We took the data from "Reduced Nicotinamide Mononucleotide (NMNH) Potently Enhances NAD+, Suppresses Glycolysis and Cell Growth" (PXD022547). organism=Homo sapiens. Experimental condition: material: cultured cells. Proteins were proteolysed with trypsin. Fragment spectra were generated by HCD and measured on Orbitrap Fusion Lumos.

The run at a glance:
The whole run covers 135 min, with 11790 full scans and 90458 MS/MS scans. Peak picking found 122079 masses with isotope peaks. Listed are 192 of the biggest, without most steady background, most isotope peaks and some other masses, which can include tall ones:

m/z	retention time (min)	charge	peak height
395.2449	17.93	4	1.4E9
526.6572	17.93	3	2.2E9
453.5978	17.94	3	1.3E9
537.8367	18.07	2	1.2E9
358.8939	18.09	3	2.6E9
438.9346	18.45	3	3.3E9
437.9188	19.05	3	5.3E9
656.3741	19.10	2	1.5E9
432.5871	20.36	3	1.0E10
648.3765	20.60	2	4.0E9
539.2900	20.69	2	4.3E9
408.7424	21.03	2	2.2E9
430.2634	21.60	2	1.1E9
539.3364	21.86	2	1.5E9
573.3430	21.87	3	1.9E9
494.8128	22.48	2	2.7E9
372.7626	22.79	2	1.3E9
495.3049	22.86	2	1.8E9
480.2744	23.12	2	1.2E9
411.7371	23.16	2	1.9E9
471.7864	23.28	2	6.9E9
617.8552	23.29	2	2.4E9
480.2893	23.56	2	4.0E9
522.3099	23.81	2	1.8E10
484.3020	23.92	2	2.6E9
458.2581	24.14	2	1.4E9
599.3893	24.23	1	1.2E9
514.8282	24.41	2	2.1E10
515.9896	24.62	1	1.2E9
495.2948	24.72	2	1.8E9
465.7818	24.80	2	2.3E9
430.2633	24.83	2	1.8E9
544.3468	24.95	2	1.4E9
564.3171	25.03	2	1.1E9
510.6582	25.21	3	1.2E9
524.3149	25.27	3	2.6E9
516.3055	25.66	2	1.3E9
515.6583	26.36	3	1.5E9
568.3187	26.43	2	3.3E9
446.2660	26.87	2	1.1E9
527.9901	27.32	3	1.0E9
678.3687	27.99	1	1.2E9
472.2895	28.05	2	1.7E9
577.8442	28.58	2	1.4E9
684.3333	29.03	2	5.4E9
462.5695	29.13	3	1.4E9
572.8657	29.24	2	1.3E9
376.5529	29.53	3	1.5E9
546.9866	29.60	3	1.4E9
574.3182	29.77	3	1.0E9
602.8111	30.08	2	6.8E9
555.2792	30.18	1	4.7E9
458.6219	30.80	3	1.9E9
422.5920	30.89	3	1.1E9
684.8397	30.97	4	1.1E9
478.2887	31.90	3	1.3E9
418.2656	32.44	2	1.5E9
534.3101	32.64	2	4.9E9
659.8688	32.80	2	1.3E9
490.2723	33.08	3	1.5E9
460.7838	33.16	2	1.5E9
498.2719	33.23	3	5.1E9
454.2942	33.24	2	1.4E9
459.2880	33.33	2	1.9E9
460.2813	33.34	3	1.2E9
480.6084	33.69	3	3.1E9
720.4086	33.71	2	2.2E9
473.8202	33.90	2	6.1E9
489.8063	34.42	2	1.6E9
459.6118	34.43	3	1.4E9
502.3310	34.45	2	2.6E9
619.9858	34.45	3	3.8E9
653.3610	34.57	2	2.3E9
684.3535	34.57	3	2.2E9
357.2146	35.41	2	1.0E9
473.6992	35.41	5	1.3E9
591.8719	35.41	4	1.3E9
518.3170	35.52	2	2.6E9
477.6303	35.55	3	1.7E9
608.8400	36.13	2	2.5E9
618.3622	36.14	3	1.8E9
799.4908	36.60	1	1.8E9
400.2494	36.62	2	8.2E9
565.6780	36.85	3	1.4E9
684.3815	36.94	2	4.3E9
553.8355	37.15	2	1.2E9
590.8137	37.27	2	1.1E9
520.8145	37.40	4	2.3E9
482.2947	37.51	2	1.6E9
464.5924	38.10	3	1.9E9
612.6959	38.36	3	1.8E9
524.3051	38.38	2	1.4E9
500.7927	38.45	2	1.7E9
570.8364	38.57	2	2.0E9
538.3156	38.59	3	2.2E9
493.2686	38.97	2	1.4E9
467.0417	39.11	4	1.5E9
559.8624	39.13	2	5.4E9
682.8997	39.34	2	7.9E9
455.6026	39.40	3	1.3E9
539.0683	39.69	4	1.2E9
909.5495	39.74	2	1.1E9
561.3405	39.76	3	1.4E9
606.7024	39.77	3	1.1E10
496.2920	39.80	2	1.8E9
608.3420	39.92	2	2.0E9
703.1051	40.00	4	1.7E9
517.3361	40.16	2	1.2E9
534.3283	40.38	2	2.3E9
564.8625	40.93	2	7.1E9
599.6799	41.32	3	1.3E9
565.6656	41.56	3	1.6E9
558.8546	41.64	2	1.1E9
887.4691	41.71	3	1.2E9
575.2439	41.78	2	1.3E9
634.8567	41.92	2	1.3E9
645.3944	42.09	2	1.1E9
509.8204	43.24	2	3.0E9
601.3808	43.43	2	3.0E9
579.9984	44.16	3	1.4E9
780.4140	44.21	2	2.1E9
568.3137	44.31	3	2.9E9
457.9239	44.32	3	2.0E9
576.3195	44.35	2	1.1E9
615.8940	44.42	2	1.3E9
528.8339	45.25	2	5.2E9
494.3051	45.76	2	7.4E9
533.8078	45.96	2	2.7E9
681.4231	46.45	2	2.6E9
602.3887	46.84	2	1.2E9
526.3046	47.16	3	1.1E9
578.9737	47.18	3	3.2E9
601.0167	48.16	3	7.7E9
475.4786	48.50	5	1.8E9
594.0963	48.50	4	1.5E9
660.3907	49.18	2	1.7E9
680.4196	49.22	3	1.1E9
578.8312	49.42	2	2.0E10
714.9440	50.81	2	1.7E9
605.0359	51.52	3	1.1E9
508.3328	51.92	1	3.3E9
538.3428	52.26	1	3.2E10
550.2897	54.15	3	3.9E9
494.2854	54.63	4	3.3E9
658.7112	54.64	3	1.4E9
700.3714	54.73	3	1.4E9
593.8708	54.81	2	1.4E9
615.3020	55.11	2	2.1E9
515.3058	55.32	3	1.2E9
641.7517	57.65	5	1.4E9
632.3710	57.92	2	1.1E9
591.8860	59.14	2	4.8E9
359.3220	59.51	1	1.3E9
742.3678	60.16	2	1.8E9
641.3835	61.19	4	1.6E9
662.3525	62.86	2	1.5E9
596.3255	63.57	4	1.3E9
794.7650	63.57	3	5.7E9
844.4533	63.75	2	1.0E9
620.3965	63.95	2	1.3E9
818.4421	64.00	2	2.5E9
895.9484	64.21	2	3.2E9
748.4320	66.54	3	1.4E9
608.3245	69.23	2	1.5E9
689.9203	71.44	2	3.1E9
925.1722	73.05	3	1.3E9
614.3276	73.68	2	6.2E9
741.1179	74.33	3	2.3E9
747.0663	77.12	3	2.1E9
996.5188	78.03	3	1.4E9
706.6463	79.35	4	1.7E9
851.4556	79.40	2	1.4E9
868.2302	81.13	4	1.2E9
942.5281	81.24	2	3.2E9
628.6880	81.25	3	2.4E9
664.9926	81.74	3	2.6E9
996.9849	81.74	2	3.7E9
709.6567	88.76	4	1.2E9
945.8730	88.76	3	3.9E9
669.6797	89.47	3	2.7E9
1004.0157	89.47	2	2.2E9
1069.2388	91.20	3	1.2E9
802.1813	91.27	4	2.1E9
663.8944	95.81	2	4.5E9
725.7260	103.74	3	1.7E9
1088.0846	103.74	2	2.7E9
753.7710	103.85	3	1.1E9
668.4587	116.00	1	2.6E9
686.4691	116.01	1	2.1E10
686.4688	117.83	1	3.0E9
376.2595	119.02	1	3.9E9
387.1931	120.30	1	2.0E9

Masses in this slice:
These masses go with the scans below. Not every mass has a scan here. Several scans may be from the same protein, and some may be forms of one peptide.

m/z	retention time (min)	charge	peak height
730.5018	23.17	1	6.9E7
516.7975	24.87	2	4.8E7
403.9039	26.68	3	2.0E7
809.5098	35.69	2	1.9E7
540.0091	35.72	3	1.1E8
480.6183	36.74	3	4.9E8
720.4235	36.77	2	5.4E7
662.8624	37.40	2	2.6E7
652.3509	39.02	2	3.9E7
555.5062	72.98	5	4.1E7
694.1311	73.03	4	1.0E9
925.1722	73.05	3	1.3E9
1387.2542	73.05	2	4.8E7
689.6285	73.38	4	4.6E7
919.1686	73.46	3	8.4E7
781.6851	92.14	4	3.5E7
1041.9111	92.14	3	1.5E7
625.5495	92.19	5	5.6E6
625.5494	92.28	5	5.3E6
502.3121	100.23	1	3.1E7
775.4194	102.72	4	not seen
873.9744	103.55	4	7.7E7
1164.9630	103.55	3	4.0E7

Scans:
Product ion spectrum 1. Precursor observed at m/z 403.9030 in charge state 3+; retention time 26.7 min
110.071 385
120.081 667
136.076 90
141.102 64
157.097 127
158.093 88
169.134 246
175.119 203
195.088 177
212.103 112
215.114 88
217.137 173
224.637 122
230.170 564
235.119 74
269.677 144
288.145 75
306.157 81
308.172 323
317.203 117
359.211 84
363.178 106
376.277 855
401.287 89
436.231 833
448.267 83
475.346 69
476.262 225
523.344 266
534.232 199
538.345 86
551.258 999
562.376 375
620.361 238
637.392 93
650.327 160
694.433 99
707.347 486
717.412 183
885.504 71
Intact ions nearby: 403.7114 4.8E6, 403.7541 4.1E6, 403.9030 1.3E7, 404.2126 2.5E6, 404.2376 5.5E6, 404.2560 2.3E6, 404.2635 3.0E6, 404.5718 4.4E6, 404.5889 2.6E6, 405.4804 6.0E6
Peak labels: 376.277 [y1 +K(+229.16)] | 523.344 [y2 +F] | 637.392 [y3 +N] | 308.172 [b3 +IGH] | 476.262 [b5 +PA] | 620.361 [y3-NH3] | 717.412 [y4-NH3] | 359.211 [y4-NH3++] | 885.504 [y6-NH3] | 448.267 [a5] | 306.157 [int. HPA] | 363.178 [int. GHPA] | 110.071 [imm(H)] | 120.081 [imm(F)] | 230.170 [cleaved tag]
Peptide: IGHPAPNFK(+229.16)
Match probability: 99%
Protein: Peroxiredoxin-1 (PRDX1, Q06830)

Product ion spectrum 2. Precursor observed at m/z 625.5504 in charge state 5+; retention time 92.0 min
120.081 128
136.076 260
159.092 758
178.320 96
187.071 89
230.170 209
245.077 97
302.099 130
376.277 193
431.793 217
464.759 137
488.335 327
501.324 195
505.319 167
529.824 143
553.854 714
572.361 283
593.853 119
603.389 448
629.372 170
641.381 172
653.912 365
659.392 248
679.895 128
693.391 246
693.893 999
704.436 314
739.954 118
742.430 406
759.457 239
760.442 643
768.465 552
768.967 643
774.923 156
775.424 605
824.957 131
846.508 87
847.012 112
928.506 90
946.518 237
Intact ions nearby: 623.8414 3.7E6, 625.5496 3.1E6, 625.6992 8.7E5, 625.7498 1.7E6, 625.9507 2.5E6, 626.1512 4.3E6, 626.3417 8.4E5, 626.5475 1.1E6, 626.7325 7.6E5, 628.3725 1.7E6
Peak labels: 376.277 [y1 +K(+229.16)] | 505.319 [y2 +E] | 431.793 [y3++ +K(+229.16)] | 488.335 [y4++ +L] | 553.854 [y5++ +M] | 603.389 [y6++ +V] | 653.912 [y7++ +T] | 704.436 [y8++ +T] | 739.954 [y9++ +A] | 768.465 [y10++ +G] | 846.508 [y12++ +GV] | 501.324 [b3 +(+229.16)-LSA] | 572.361 [b4 +A] | 659.392 [b5 +S] | 760.442 [b6 +T] | 946.518 [b7 +W] | 759.457 [y10-H2O++] | 641.381 [b5-H2O] | 742.430 [b6-H2O] | 928.506 [b7-H2O] | 187.071 [int. EG] | 245.077 [int. ED] | 302.099 [int. DEG] | 159.092 [imm(W)] | 230.170 [cleaved tag] | 768.967 [y10++ isotope] | 847.012 [y12++ isotope]
Peptide: (+229.16)-LSAASTWLEDEGVGATTVMLK(+229.16)EK(+229.16)
Match probability: 99%
Protein: Hypoxia up-regulated protein 1 (HYOU1, Q9Y4L1)

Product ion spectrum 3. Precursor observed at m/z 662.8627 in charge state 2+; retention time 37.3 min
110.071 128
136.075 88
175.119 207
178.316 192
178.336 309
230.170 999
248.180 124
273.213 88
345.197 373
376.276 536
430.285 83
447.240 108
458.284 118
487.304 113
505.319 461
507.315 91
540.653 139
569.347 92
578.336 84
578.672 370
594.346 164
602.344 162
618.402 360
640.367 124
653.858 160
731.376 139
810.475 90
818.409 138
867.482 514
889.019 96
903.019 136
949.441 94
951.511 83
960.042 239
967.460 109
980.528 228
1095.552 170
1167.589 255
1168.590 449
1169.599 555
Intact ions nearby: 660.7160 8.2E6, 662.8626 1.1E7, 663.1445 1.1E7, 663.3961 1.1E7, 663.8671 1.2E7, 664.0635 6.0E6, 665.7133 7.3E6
Peak labels: 376.276 [y1 +K(+229.16)] | 507.315 [y2 +M] | 594.346 [y3 +S] | 980.528 [y7] | 345.197 [b1 +(+229.16)-D] | 458.284 [b2 +L] | 731.376 [b5 +GSE] | 818.409 [b6 +S] | 949.441 [b7 +M] | 430.285 [a2] | 487.304 [a3] | 653.858 [parent-H2O++] | 230.170 [cleaved tag]
Peptide: (+229.16)-DLGSESMK(+229.16)
Match probability: 99%
Protein: Hypoxia up-regulated protein 1 (HYOU1, Q9Y4L1)

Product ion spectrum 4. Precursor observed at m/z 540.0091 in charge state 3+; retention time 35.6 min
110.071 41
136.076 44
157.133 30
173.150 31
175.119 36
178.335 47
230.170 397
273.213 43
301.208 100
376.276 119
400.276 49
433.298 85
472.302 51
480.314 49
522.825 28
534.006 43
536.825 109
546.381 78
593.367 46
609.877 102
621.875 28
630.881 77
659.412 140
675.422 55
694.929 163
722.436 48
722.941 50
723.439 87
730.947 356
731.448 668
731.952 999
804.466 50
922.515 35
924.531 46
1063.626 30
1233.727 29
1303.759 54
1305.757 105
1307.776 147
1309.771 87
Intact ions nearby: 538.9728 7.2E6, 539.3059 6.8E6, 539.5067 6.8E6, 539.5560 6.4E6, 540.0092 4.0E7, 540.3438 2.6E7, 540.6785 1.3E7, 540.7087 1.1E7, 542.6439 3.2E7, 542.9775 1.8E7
Peak labels: 376.276 [y1 +K(+229.16)] | 433.298 [y2 +G] | 546.381 [y3 +L] | 675.422 [y4 +E] | 804.466 [y5 +E] | 609.877 [y7++ +GK(+229.16)] | 659.412 [y8++ +V] | 301.208 [b1 +(+229.16)-A] | 400.276 [b2 +V] | 472.302 [b5++ +GK(+229.16)E] | 536.825 [b6++ +E] | 593.367 [b7++ +L] | 621.875 [b8++ +G] | 273.213 [a1] | 534.006 [parent-H2O+++] | 230.170 [cleaved tag]
Peptide: (+229.16)-AVGK(+229.16)EELGK(+229.16)
Match probability: 99%
Protein: Hypoxia up-regulated protein 1 (HYOU1, Q9Y4L1)

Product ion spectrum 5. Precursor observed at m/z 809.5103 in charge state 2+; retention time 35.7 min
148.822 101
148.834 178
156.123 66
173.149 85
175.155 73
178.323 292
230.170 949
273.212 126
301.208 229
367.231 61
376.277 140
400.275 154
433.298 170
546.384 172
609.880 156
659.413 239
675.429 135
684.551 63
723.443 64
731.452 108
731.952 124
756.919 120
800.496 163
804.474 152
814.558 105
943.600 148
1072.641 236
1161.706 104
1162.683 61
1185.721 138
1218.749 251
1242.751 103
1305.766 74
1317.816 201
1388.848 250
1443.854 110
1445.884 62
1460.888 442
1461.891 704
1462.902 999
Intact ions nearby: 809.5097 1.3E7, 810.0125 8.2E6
Same neutral mass as scan 4, in a different charge state and at about the same time. Recurring here: that scan's b2, y1, y2, y3, y4, y5, y7++ and y8++.
Peak labels: 376.277 [y1 +K(+229.16)] | 433.298 [y2 +G] | 546.384 [y3 +L] | 675.429 [y4 +E] | 804.474 [y5 +E] | 1218.749 [y7 +GK(+229.16)] | 609.880 [y7++] | 1317.816 [y8 +V] | 659.413 [y8++] | 301.208 [b1 +(+229.16)-A] | 400.275 [b2 +V] | 814.558 [b4 +GK(+229.16)] | 943.600 [b5 +E] | 1072.641 [b6 +E] | 1185.721 [b7 +L] | 1242.751 [b8 +G] | 273.212 [a1] | 230.170 [cleaved tag]
Peptide: (+229.16)-AVGK(+229.16)EELGK(+229.16)
Match probability: 99%
Protein: Hypoxia up-regulated protein 1 (HYOU1, Q9Y4L1)

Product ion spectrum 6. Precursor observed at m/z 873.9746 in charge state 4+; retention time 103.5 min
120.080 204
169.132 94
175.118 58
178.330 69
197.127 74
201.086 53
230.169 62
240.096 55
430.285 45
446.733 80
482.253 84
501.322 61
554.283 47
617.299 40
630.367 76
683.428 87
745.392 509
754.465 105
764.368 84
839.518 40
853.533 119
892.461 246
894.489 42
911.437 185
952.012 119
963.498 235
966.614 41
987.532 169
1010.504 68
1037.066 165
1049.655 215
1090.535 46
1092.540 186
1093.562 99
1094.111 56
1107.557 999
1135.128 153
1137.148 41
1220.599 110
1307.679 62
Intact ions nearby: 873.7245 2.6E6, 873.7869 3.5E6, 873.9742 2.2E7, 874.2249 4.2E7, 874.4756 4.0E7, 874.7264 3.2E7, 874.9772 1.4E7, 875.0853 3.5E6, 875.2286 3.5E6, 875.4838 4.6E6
Peak labels: 175.118 [y1 +R] | 617.299 [y5] | 764.368 [y6 +F] | 911.437 [y7 +F] | 1010.504 [y8 +V] | 1107.557 [y9 +P] | 554.283 [y9++] | 1307.679 [y11 +TV] | 1137.148 [y18++] | 430.285 [b2 +(+229.16)-SL] | 501.322 [b3 +A] | 630.367 [b4 +E] | 745.392 [b5 +D] | 892.461 [b6 +F] | 963.498 [b7 +A] | 1092.540 [b8 +E] | 1220.599 [b9 +Q] | 952.012 [b13++] | 987.532 [b14++ +A] | 1037.066 [b15++ +V] | 1090.535 [y9-NH3] | 1135.128 [b17-H2O++] | 169.132 [int. VP-CO] | 197.127 [int. VP] | 201.086 [int. AE] | 683.428 [int. PIK(+229.16)D] | 754.465 [int. PIK(+229.16)DA] | 853.533 [int. PIK(+229.16)DAV] | 120.080 [imm(F)] | 230.169 [cleaved tag]
Peptide: (+229.16)-SLAEDFAEQPIK(+229.16)DAVITVPVFFNQAER
Match probability: 99%
Protein: Hypoxia up-regulated protein 1 (HYOU1, Q9Y4L1)

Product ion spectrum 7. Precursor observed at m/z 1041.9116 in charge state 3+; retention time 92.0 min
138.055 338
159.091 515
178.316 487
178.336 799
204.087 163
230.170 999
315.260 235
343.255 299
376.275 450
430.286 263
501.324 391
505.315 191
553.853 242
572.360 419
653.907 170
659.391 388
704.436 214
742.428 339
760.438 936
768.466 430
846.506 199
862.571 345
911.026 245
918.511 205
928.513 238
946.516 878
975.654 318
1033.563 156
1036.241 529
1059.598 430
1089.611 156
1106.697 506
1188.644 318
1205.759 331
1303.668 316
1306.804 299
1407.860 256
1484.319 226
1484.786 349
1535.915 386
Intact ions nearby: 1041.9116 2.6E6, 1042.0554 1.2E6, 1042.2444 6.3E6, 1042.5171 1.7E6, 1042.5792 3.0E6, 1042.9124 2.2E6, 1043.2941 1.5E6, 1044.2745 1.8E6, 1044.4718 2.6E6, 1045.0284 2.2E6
Same neutral mass as scan 2, in a different charge state and at about the same time. The peaks in common include that scan's b7, y1, y2, y5++, y7++, y8++, y10++ and y12++.
Peak labels: 376.275 [y1 +K(+229.16)] | 505.315 [y2 +E] | 862.571 [y3 +K(+229.16)] | 975.654 [y4 +L] | 1106.697 [y5 +M] | 553.853 [y5++] | 1205.759 [y6 +V] | 1306.804 [y7 +T] | 653.907 [y7++] | 1407.860 [y8 +T] | 704.436 [y8++] | 1535.915 [y10 +GA] | 768.466 [y10++] | 846.506 [y12++ +GV] | 911.026 [y13++ +E] | 1089.611 [y16++ +LED] | 343.255 [b1 +(+229.16)-L] | 430.286 [b2 +S] | 501.324 [b3 +A] | 572.360 [b4 +A] | 659.391 [b5 +S] | 760.438 [b6 +T] | 946.516 [b7 +W] | 1059.598 [b8 +L] | 1188.644 [b9 +E] | 1303.668 [b10 +D] | 742.428 [b6-H2O] | 928.513 [b7-H2O] | 315.260 [a1] | 1036.241 [parent-NH3+++] | 159.091 [imm(W)] | 230.170 [cleaved tag]
Peptide: (+229.16)-LSAASTWLEDEGVGATTVMLK(+229.16)EK(+229.16)
Match probability: 99%
Protein: Hypoxia up-regulated protein 1 (HYOU1, Q9Y4L1)

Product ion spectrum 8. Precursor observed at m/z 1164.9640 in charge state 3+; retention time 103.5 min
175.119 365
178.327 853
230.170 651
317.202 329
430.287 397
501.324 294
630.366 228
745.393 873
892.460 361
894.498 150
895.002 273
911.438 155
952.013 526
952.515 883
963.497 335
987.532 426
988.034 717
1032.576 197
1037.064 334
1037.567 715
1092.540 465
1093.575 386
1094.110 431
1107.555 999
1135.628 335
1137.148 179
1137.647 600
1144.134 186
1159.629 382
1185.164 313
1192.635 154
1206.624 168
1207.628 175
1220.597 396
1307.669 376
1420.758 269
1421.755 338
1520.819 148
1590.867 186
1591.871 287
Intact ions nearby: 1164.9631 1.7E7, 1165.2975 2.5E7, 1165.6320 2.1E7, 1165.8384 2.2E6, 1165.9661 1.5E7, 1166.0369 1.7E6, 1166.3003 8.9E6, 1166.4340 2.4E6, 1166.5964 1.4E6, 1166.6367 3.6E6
Same neutral mass as scan 6, at another charge and at about the same time. Shared peaks include that scan's b13++, b14++, b15++, y1, y7, y9, y11 and y18++.
Peak labels: 175.119 [y1 +R] | 911.438 [y7] | 1107.555 [y9 +PV] | 1206.624 [y10 +V] | 1307.669 [y11 +T] | 1420.758 [y12 +I] | 1590.867 [y14 +AV] | 1137.148 [y18++] | 317.202 [b1 +(+229.16)-S] | 430.287 [b2 +L] | 501.324 [b3 +A] | 630.366 [b4 +E] | 745.393 [b5 +D] | 892.460 [b6 +F] | 963.497 [b7 +A] | 1092.540 [b8 +E] | 1220.597 [b9 +Q] | 894.498 [b12++ +PIK(+229.16)] | 952.013 [b13++ +D] | 987.532 [b14++ +A] | 1037.064 [b15++ +V] | 1144.134 [b17++ +IT] | 1135.628 [b17-NH3++] | 230.170 [cleaved tag] | 895.002 [b12++ isotope] | 952.515 [b13++ isotope] | 988.034 [b14++ isotope] | 1037.567 [b15++ isotope] | 1207.628 [y10 isotope] | 1421.755 [y12 isotope] | 1591.871 [y14 isotope]
Peptide: (+229.16)-SLAEDFAEQPIK(+229.16)DAVITVPVFFNQAER
Match probability: 99%
Protein: Hypoxia up-regulated protein 1 (HYOU1, Q9Y4L1)

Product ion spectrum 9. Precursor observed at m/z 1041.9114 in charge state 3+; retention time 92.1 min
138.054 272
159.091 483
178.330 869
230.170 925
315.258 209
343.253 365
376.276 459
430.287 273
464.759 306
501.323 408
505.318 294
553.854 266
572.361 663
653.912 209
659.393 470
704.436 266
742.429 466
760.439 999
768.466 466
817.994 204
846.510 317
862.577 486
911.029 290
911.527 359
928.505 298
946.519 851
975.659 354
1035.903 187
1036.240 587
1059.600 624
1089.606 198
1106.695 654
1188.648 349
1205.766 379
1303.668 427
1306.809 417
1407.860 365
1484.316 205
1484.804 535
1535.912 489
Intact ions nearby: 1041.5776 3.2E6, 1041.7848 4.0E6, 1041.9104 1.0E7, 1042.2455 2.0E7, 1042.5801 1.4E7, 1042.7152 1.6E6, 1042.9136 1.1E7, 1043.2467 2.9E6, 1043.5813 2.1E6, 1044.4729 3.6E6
Same precursor as scan 7 and at about the same time. Recurring here: that scan's y7++, y8, y8++, y10, y10++, y12++, y13++ and y16++.
Peak labels: 376.276 [y1 +K(+229.16)] | 505.318 [y2 +E] | 862.577 [y3 +K(+229.16)] | 975.659 [y4 +L] | 1106.695 [y5 +M] | 553.854 [y5++] | 1205.766 [y6 +V] | 1306.809 [y7 +T] | 653.912 [y7++] | 1407.860 [y8 +T] | 704.436 [y8++] | 1535.912 [y10 +GA] | 768.466 [y10++] | 817.994 [y11++ +V] | 846.510 [y12++ +G] | 911.029 [y13++ +E] | 1089.606 [y16++ +LED] | 343.253 [b1 +(+229.16)-L] | 430.287 [b2 +S] | 501.323 [b3 +A] | 572.361 [b4 +A] | 659.393 [b5 +S] | 760.439 [b6 +T] | 946.519 [b7 +W] | 1059.600 [b8 +L] | 1188.648 [b9 +E] | 1303.668 [b10 +D] | 742.429 [b6-H2O] | 928.505 [b7-H2O] | 315.258 [a1] | 1035.903 [parent-H2O+++] | 1036.240 [parent-NH3+++] | 159.091 [imm(W)] | 230.170 [cleaved tag] | 911.527 [y13++ isotope]
Peptide: (+229.16)-LSAASTWLEDEGVGATTVMLK(+229.16)EK(+229.16)
Match probability: 99%
Protein: Hypoxia up-regulated protein 1 (HYOU1, Q9Y4L1)

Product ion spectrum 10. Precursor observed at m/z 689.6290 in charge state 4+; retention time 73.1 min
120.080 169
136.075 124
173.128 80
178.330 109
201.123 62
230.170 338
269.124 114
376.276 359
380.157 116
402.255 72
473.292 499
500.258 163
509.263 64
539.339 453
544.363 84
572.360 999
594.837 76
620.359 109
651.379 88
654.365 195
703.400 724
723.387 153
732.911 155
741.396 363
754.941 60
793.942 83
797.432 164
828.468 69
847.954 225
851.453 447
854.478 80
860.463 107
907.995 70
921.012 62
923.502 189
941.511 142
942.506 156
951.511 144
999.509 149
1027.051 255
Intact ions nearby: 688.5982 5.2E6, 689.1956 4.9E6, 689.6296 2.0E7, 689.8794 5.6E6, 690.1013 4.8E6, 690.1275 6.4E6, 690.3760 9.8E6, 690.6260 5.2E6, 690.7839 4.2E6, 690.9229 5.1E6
Peak labels: 376.276 [y1 +K(+229.16)] | 539.339 [y2 +Y] | 654.365 [y3 +D] | 741.396 [y4 +S] | 854.478 [y5 +L] | 941.511 [y6 +S] | 754.941 [y9++ +K(+229.16)D(-18.01)I] | 828.468 [y10++ +F] | 921.012 [y12++ +GQ] | 1027.051 [y14++ +PD] | 402.255 [b2 +(+229.16)-AT] | 473.292 [b3 +A] | 572.360 [b4 +V] | 703.400 [b5 +M] | 851.453 [b12++] | 907.995 [b13++ +I] | 951.511 [b14++ +S] | 723.387 [y4-H2O] | 923.502 [y6-H2O] | 793.942 [b11-H2O++] | 942.506 [b14-H2O++] | 544.363 [a4] | 173.128 [int. IS-CO] | 201.123 [int. IS] | 120.080 [imm(F)] | 136.075 [imm(Y)] | 230.170 [cleaved tag]
Peptide: (+229.16)-ATAVMPDGQFK(+229.16)D(-18.01)ISLSDYK(+229.16)
Match probability: 85%
Protein: Peroxiredoxin-1 (PRDX1, Q06830)

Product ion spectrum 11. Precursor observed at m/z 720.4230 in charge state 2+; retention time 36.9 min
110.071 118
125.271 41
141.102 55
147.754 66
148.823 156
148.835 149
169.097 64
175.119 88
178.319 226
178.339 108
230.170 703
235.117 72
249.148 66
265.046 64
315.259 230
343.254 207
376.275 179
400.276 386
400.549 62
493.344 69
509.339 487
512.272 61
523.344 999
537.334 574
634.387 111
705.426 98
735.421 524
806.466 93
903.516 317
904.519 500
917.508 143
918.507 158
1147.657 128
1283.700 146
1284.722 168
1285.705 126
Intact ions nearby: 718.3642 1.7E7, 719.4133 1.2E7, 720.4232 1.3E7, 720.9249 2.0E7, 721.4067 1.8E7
Peak labels: 376.275 [y1 +K(+229.16)] | 523.344 [y2 +F] | 735.421 [y4 +PN(+0.98)] | 806.466 [y5 +A] | 903.516 [y6 +P] | 343.254 [b1 +(+229.16)-I] | 400.276 [b2 +G] | 537.334 [b3 +H] | 634.387 [b4 +P] | 705.426 [b5 +A] | 917.508 [b7 +PN(+0.98)] | 512.272 [y7-NH3++] | 315.259 [a1] | 509.339 [a3] | 141.102 [int. PA-CO] | 169.097 [int. PA] | 235.117 [int. HP] | 110.071 [imm(H)] | 230.170 [cleaved tag] | 918.507 [b7 isotope]
Peptide: (+229.16)-IGHPAPN(+0.98)FK(+229.16)
Match probability: 99%
Protein: Peroxiredoxin-1 (PRDX1, Q06830)

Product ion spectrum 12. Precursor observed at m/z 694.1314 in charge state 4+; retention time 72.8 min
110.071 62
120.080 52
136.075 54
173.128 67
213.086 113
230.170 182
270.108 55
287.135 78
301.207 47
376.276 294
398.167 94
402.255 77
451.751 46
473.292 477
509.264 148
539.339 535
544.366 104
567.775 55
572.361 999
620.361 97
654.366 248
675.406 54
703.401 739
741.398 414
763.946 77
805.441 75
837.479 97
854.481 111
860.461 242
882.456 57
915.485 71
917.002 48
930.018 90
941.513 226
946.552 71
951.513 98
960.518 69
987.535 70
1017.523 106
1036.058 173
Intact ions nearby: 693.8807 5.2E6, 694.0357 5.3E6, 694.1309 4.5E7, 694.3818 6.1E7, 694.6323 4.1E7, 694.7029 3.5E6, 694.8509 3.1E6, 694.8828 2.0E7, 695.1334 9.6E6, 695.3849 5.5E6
Relative to scan 10, the neutral mass is about 18.01 Da heavier. The peaks in common include scan 10's b4, b5, y1, y2, y3, y4, y5 and y6. Moved by the same mass, divided by the ion's charge: that scan's b12++ to 860.461, b13++ to 917.002, b14++ to 960.518, y9++ to 763.946, y10++ to 837.479.
Peak labels: 376.276 [y1 +K(+229.16)] | 539.339 [y2 +Y] | 654.366 [y3 +D] | 741.398 [y4 +S] | 854.481 [y5 +L] | 941.513 [y6 +S] | 763.946 [y9++ +K(+229.16)DI] | 837.479 [y10++ +F] | 930.018 [y12++ +GQ] | 987.535 [y13++ +D] | 1036.058 [y14++ +P] | 301.207 [b1 +(+229.16)-A] | 402.255 [b2 +T] | 473.292 [b3 +A] | 572.361 [b4 +V] | 703.401 [b5 +M] | 915.485 [b7 +PD] | 860.461 [b12++] | 917.002 [b13++ +I] | 960.518 [b14++ +S] | 951.513 [b14-H2O++] | 544.366 [a4] | 675.406 [a5] | 213.086 [int. PD] | 270.108 [int. PDG] | 398.167 [int. PDGQ] | 620.361 [int. FK(+229.16)D] | 120.080 [imm(F)] | 136.075 [imm(Y)] | 230.170 [cleaved tag]
Peptide: (+229.16)-ATAVMPDGQFK(+229.16)DISLSDYK(+229.16)
Match probability: 99%
Protein: Peroxiredoxin-1 (PRDX1, Q06830)

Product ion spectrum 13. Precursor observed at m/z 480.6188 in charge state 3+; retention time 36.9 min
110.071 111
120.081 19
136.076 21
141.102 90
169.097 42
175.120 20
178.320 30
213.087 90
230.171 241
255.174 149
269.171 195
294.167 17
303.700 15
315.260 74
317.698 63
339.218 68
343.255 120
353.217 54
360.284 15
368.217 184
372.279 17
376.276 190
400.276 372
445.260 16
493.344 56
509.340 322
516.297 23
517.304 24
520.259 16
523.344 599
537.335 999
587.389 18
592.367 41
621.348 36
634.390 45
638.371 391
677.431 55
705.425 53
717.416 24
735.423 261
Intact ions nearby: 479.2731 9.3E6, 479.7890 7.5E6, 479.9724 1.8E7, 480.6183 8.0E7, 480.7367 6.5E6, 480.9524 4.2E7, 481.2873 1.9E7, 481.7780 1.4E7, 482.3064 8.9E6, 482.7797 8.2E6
The same neutral mass as scan 11, at another charge and at about the same time. Shared peaks include scan 11's b1, b2, b3, b4, b5, y1, y2 and y4.
Peak labels: 376.276 [y1 +K(+229.16)] | 523.344 [y2 +F] | 638.371 [y3 +N(+0.98)] | 735.423 [y4 +P] | 368.217 [y4++] | 343.255 [b1 +(+229.16)-I] | 400.276 [b2 +G] | 537.335 [b3 +H] | 269.171 [b3++] | 634.390 [b4 +P] | 317.698 [b4++] | 705.425 [b5 +A] | 353.217 [b5++] | 621.348 [y3-NH3] | 717.416 [y4-H2O] | 315.260 [a1] | 372.279 [a2] | 509.340 [a3] | 677.431 [a5] | 141.102 [int. PA-CO] | 169.097 [int. PA] | 213.087 [int. PN(+0.98)] | 110.071 [imm(H)] | 120.081 [imm(F)] | 230.171 [cleaved tag]
Peptide: (+229.16)-IGHPAPN(+0.98)FK(+229.16)
Match probability: 99%
Protein: Peroxiredoxin-1 (PRDX1, Q06830)

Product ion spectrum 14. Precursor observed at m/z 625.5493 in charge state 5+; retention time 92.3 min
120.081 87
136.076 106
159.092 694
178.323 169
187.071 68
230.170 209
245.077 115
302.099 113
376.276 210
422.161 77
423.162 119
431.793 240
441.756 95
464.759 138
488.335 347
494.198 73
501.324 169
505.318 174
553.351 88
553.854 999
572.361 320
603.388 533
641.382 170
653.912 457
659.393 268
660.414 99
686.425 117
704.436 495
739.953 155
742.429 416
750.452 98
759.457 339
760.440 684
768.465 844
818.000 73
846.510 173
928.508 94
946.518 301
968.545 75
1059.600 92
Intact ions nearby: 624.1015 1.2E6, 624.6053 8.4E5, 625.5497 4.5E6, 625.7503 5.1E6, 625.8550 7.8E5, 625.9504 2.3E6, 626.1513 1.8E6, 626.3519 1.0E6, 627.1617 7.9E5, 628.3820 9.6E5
Same neutral mass as scan 9, at another charge and at about the same time. Recurring here: scan 9's y1, y2, y5++, y7++, y8++, y10++, y11++ and y12++.
Peak labels: 376.276 [y1 +K(+229.16)] | 505.318 [y2 +E] | 431.793 [y3++ +K(+229.16)] | 488.335 [y4++ +L] | 553.854 [y5++ +M] | 603.388 [y6++ +V] | 653.912 [y7++ +T] | 704.436 [y8++ +T] | 739.953 [y9++ +A] | 768.465 [y10++ +G] | 818.000 [y11++ +V] | 846.510 [y12++ +G] | 968.545 [y14++ +DE] | 501.324 [b3 +(+229.16)-LSA] | 572.361 [b4 +A] | 659.393 [b5 +S] | 760.440 [b6 +T] | 946.518 [b7 +W] | 1059.600 [b8 +L] | 759.457 [y10-H2O++] | 641.382 [b5-H2O] | 742.429 [b6-H2O] | 928.508 [b7-H2O] | 187.071 [int. EG] | 245.077 [int. ED] | 302.099 [int. DEG] | 159.092 [imm(W)] | 230.170 [cleaved tag]
Peptide: (+229.16)-LSAASTWLEDEGVGATTVMLK(+229.16)EK(+229.16)
Match probability: 99%
Protein: Hypoxia up-regulated protein 1 (HYOU1, Q9Y4L1)

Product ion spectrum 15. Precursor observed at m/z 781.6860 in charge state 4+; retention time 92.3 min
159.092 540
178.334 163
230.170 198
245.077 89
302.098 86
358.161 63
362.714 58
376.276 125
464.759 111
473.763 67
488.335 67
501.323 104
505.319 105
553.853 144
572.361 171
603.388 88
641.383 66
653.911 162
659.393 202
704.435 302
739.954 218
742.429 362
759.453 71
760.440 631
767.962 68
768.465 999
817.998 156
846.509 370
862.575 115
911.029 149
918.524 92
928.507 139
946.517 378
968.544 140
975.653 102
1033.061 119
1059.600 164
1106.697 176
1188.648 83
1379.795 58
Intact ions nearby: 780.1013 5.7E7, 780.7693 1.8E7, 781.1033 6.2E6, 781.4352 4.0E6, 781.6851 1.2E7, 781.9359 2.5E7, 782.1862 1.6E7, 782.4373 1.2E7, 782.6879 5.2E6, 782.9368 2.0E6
Same neutral mass as scan 2, at another charge and at about the same time. Recurring here: scan 2's y4++, y5++, y6++, y7++, y8++, y9++, y10++ and y12++.
Peak labels: 376.276 [y1 +K(+229.16)] | 505.319 [y2 +E] | 862.575 [y3 +K(+229.16)] | 975.653 [y4 +L] | 488.335 [y4++] | 1106.697 [y5 +M] | 553.853 [y5++] | 603.388 [y6++ +V] | 653.911 [y7++ +T] | 704.435 [y8++ +T] | 739.954 [y9++ +A] | 768.465 [y10++ +G] | 817.998 [y11++ +V] | 846.509 [y12++ +G] | 911.029 [y13++ +E] | 968.544 [y14++ +D] | 1033.061 [y15++ +E] | 501.323 [b3 +(+229.16)-LSA] | 572.361 [b4 +A] | 659.393 [b5 +S] | 760.440 [b6 +T] | 946.517 [b7 +W] | 1059.600 [b8 +L] | 1188.648 [b9 +E] | 759.453 [y10-H2O++] | 641.383 [b5-H2O] | 742.429 [b6-H2O] | 928.507 [b7-H2O] | 918.524 [a7] | 245.077 [int. ED] | 302.098 [int. DEG] | 358.161 [int. LED] | 159.092 [imm(W)] | 230.170 [cleaved tag]
Peptide: (+229.16)-LSAASTWLEDEGVGATTVMLK(+229.16)EK(+229.16)
Match probability: 99%
Protein: Hypoxia up-regulated protein 1 (HYOU1, Q9Y4L1)

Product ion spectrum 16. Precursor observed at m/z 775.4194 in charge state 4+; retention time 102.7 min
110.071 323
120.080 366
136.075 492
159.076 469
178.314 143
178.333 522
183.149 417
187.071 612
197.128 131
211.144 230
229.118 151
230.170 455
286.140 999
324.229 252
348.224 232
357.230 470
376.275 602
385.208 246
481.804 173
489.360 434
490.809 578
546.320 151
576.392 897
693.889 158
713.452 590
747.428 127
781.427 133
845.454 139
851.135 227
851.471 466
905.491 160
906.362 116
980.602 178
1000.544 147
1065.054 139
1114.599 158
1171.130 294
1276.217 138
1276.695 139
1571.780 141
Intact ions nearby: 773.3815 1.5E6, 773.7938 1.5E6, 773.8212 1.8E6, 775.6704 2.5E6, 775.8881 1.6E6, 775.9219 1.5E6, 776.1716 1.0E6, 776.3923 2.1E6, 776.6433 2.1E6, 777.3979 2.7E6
Peak labels: 376.275 [y1 +K(+229.16)] | 489.360 [y2 +L] | 576.392 [y3 +S] | 713.452 [y4 +H] | 357.230 [y4++] | 980.602 [y7 +PGI] | 490.809 [y7++] | 1000.544 [y15++] | 1065.054 [y16++ +E] | 1114.599 [y17++ +V] | 1171.130 [y18++ +L] | 1276.217 [y20++ +PI] | 851.135 [y20+++] | 905.491 [y21+++ +Y] | 187.071 [b2 +DA] | 286.140 [b3 +V] | 385.208 [b4 +V] | 348.224 [y4-H2O++] | 481.804 [y7-H2O++] | 546.320 [y8-H2O++] | 159.076 [a2] | 183.149 [int. PI-CO] | 211.144 [int. PI] | 229.118 [int. VE] | 324.229 [int. PIL] | 110.071 [imm(H)] | 120.080 [imm(F)] | 136.075 [imm(Y)] | 230.170 [cleaved tag] | 851.471 [y20+++ isotope]
Peptide: DAVVYPILVEFTREVEEEPGIHSLK(+229.16)
Match probability: 99%
Protein: Hypoxia up-regulated protein 1 (HYOU1, Q9Y4L1)

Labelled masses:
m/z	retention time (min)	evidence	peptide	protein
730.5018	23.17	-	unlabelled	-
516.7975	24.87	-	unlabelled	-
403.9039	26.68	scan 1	IGHPAPNFK(+229.16)	PRDX1
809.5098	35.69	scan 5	(+229.16)-AVGK(+229.16)EELGK(+229.16)	HYOU1
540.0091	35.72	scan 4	(+229.16)-AVGK(+229.16)EELGK(+229.16)	HYOU1
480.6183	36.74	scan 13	(+229.16)-IGHPAPN(+0.98)FK(+229.16)	PRDX1
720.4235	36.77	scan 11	(+229.16)-IGHPAPN(+0.98)FK(+229.16)	PRDX1
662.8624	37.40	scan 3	(+229.16)-DLGSESMK(+229.16)	HYOU1
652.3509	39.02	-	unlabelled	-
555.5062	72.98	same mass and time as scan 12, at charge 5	(+229.16)-ATAVMPDGQFK(+229.16)DISLSDYK(+229.16)	PRDX1
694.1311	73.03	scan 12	(+229.16)-ATAVMPDGQFK(+229.16)DISLSDYK(+229.16)	PRDX1
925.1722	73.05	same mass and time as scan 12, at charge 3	(+229.16)-ATAVMPDGQFK(+229.16)DISLSDYK(+229.16)	PRDX1
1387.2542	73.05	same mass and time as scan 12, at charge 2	(+229.16)-ATAVMPDGQFK(+229.16)DISLSDYK(+229.16)	PRDX1
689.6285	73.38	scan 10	(+229.16)-ATAVMPDGQFK(+229.16)D(-18.01)ISLSDYK(+229.16)	PRDX1
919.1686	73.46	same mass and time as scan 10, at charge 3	(+229.16)-ATAVMPDGQFK(+229.16)D(-18.01)ISLSDYK(+229.16)	PRDX1
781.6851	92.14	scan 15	(+229.16)-LSAASTWLEDEGVGATTVMLK(+229.16)EK(+229.16)	HYOU1
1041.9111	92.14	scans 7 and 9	(+229.16)-LSAASTWLEDEGVGATTVMLK(+229.16)EK(+229.16)	HYOU1
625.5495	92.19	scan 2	(+229.16)-LSAASTWLEDEGVGATTVMLK(+229.16)EK(+229.16)	HYOU1
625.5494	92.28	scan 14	(+229.16)-LSAASTWLEDEGVGATTVMLK(+229.16)EK(+229.16)	HYOU1
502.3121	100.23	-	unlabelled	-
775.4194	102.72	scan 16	DAVVYPILVEFTREVEEEPGIHSLK(+229.16)	HYOU1
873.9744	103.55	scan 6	(+229.16)-SLAEDFAEQPIK(+229.16)DAVITVPVFFNQAER	HYOU1
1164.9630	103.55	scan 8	(+229.16)-SLAEDFAEQPIK(+229.16)DAVITVPVFFNQAER	HYOU1

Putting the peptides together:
- Scans 1, 10, 11, 12 and 13: 2 peptides of Peroxiredoxin-1 (PRDX1, Q06830). These scans cover residues 8-35 of its 199 residues.
- Scans 2, 3, 4, 5, 6, 7, 8, 9, 14, 15 and 16: 5 peptides of Hypoxia up-regulated protein 1 (HYOU1, Q9Y4L1). These scans cover residues 39-46, 159-185, 399-407, 439-463 and 775-797 of its 999 residues.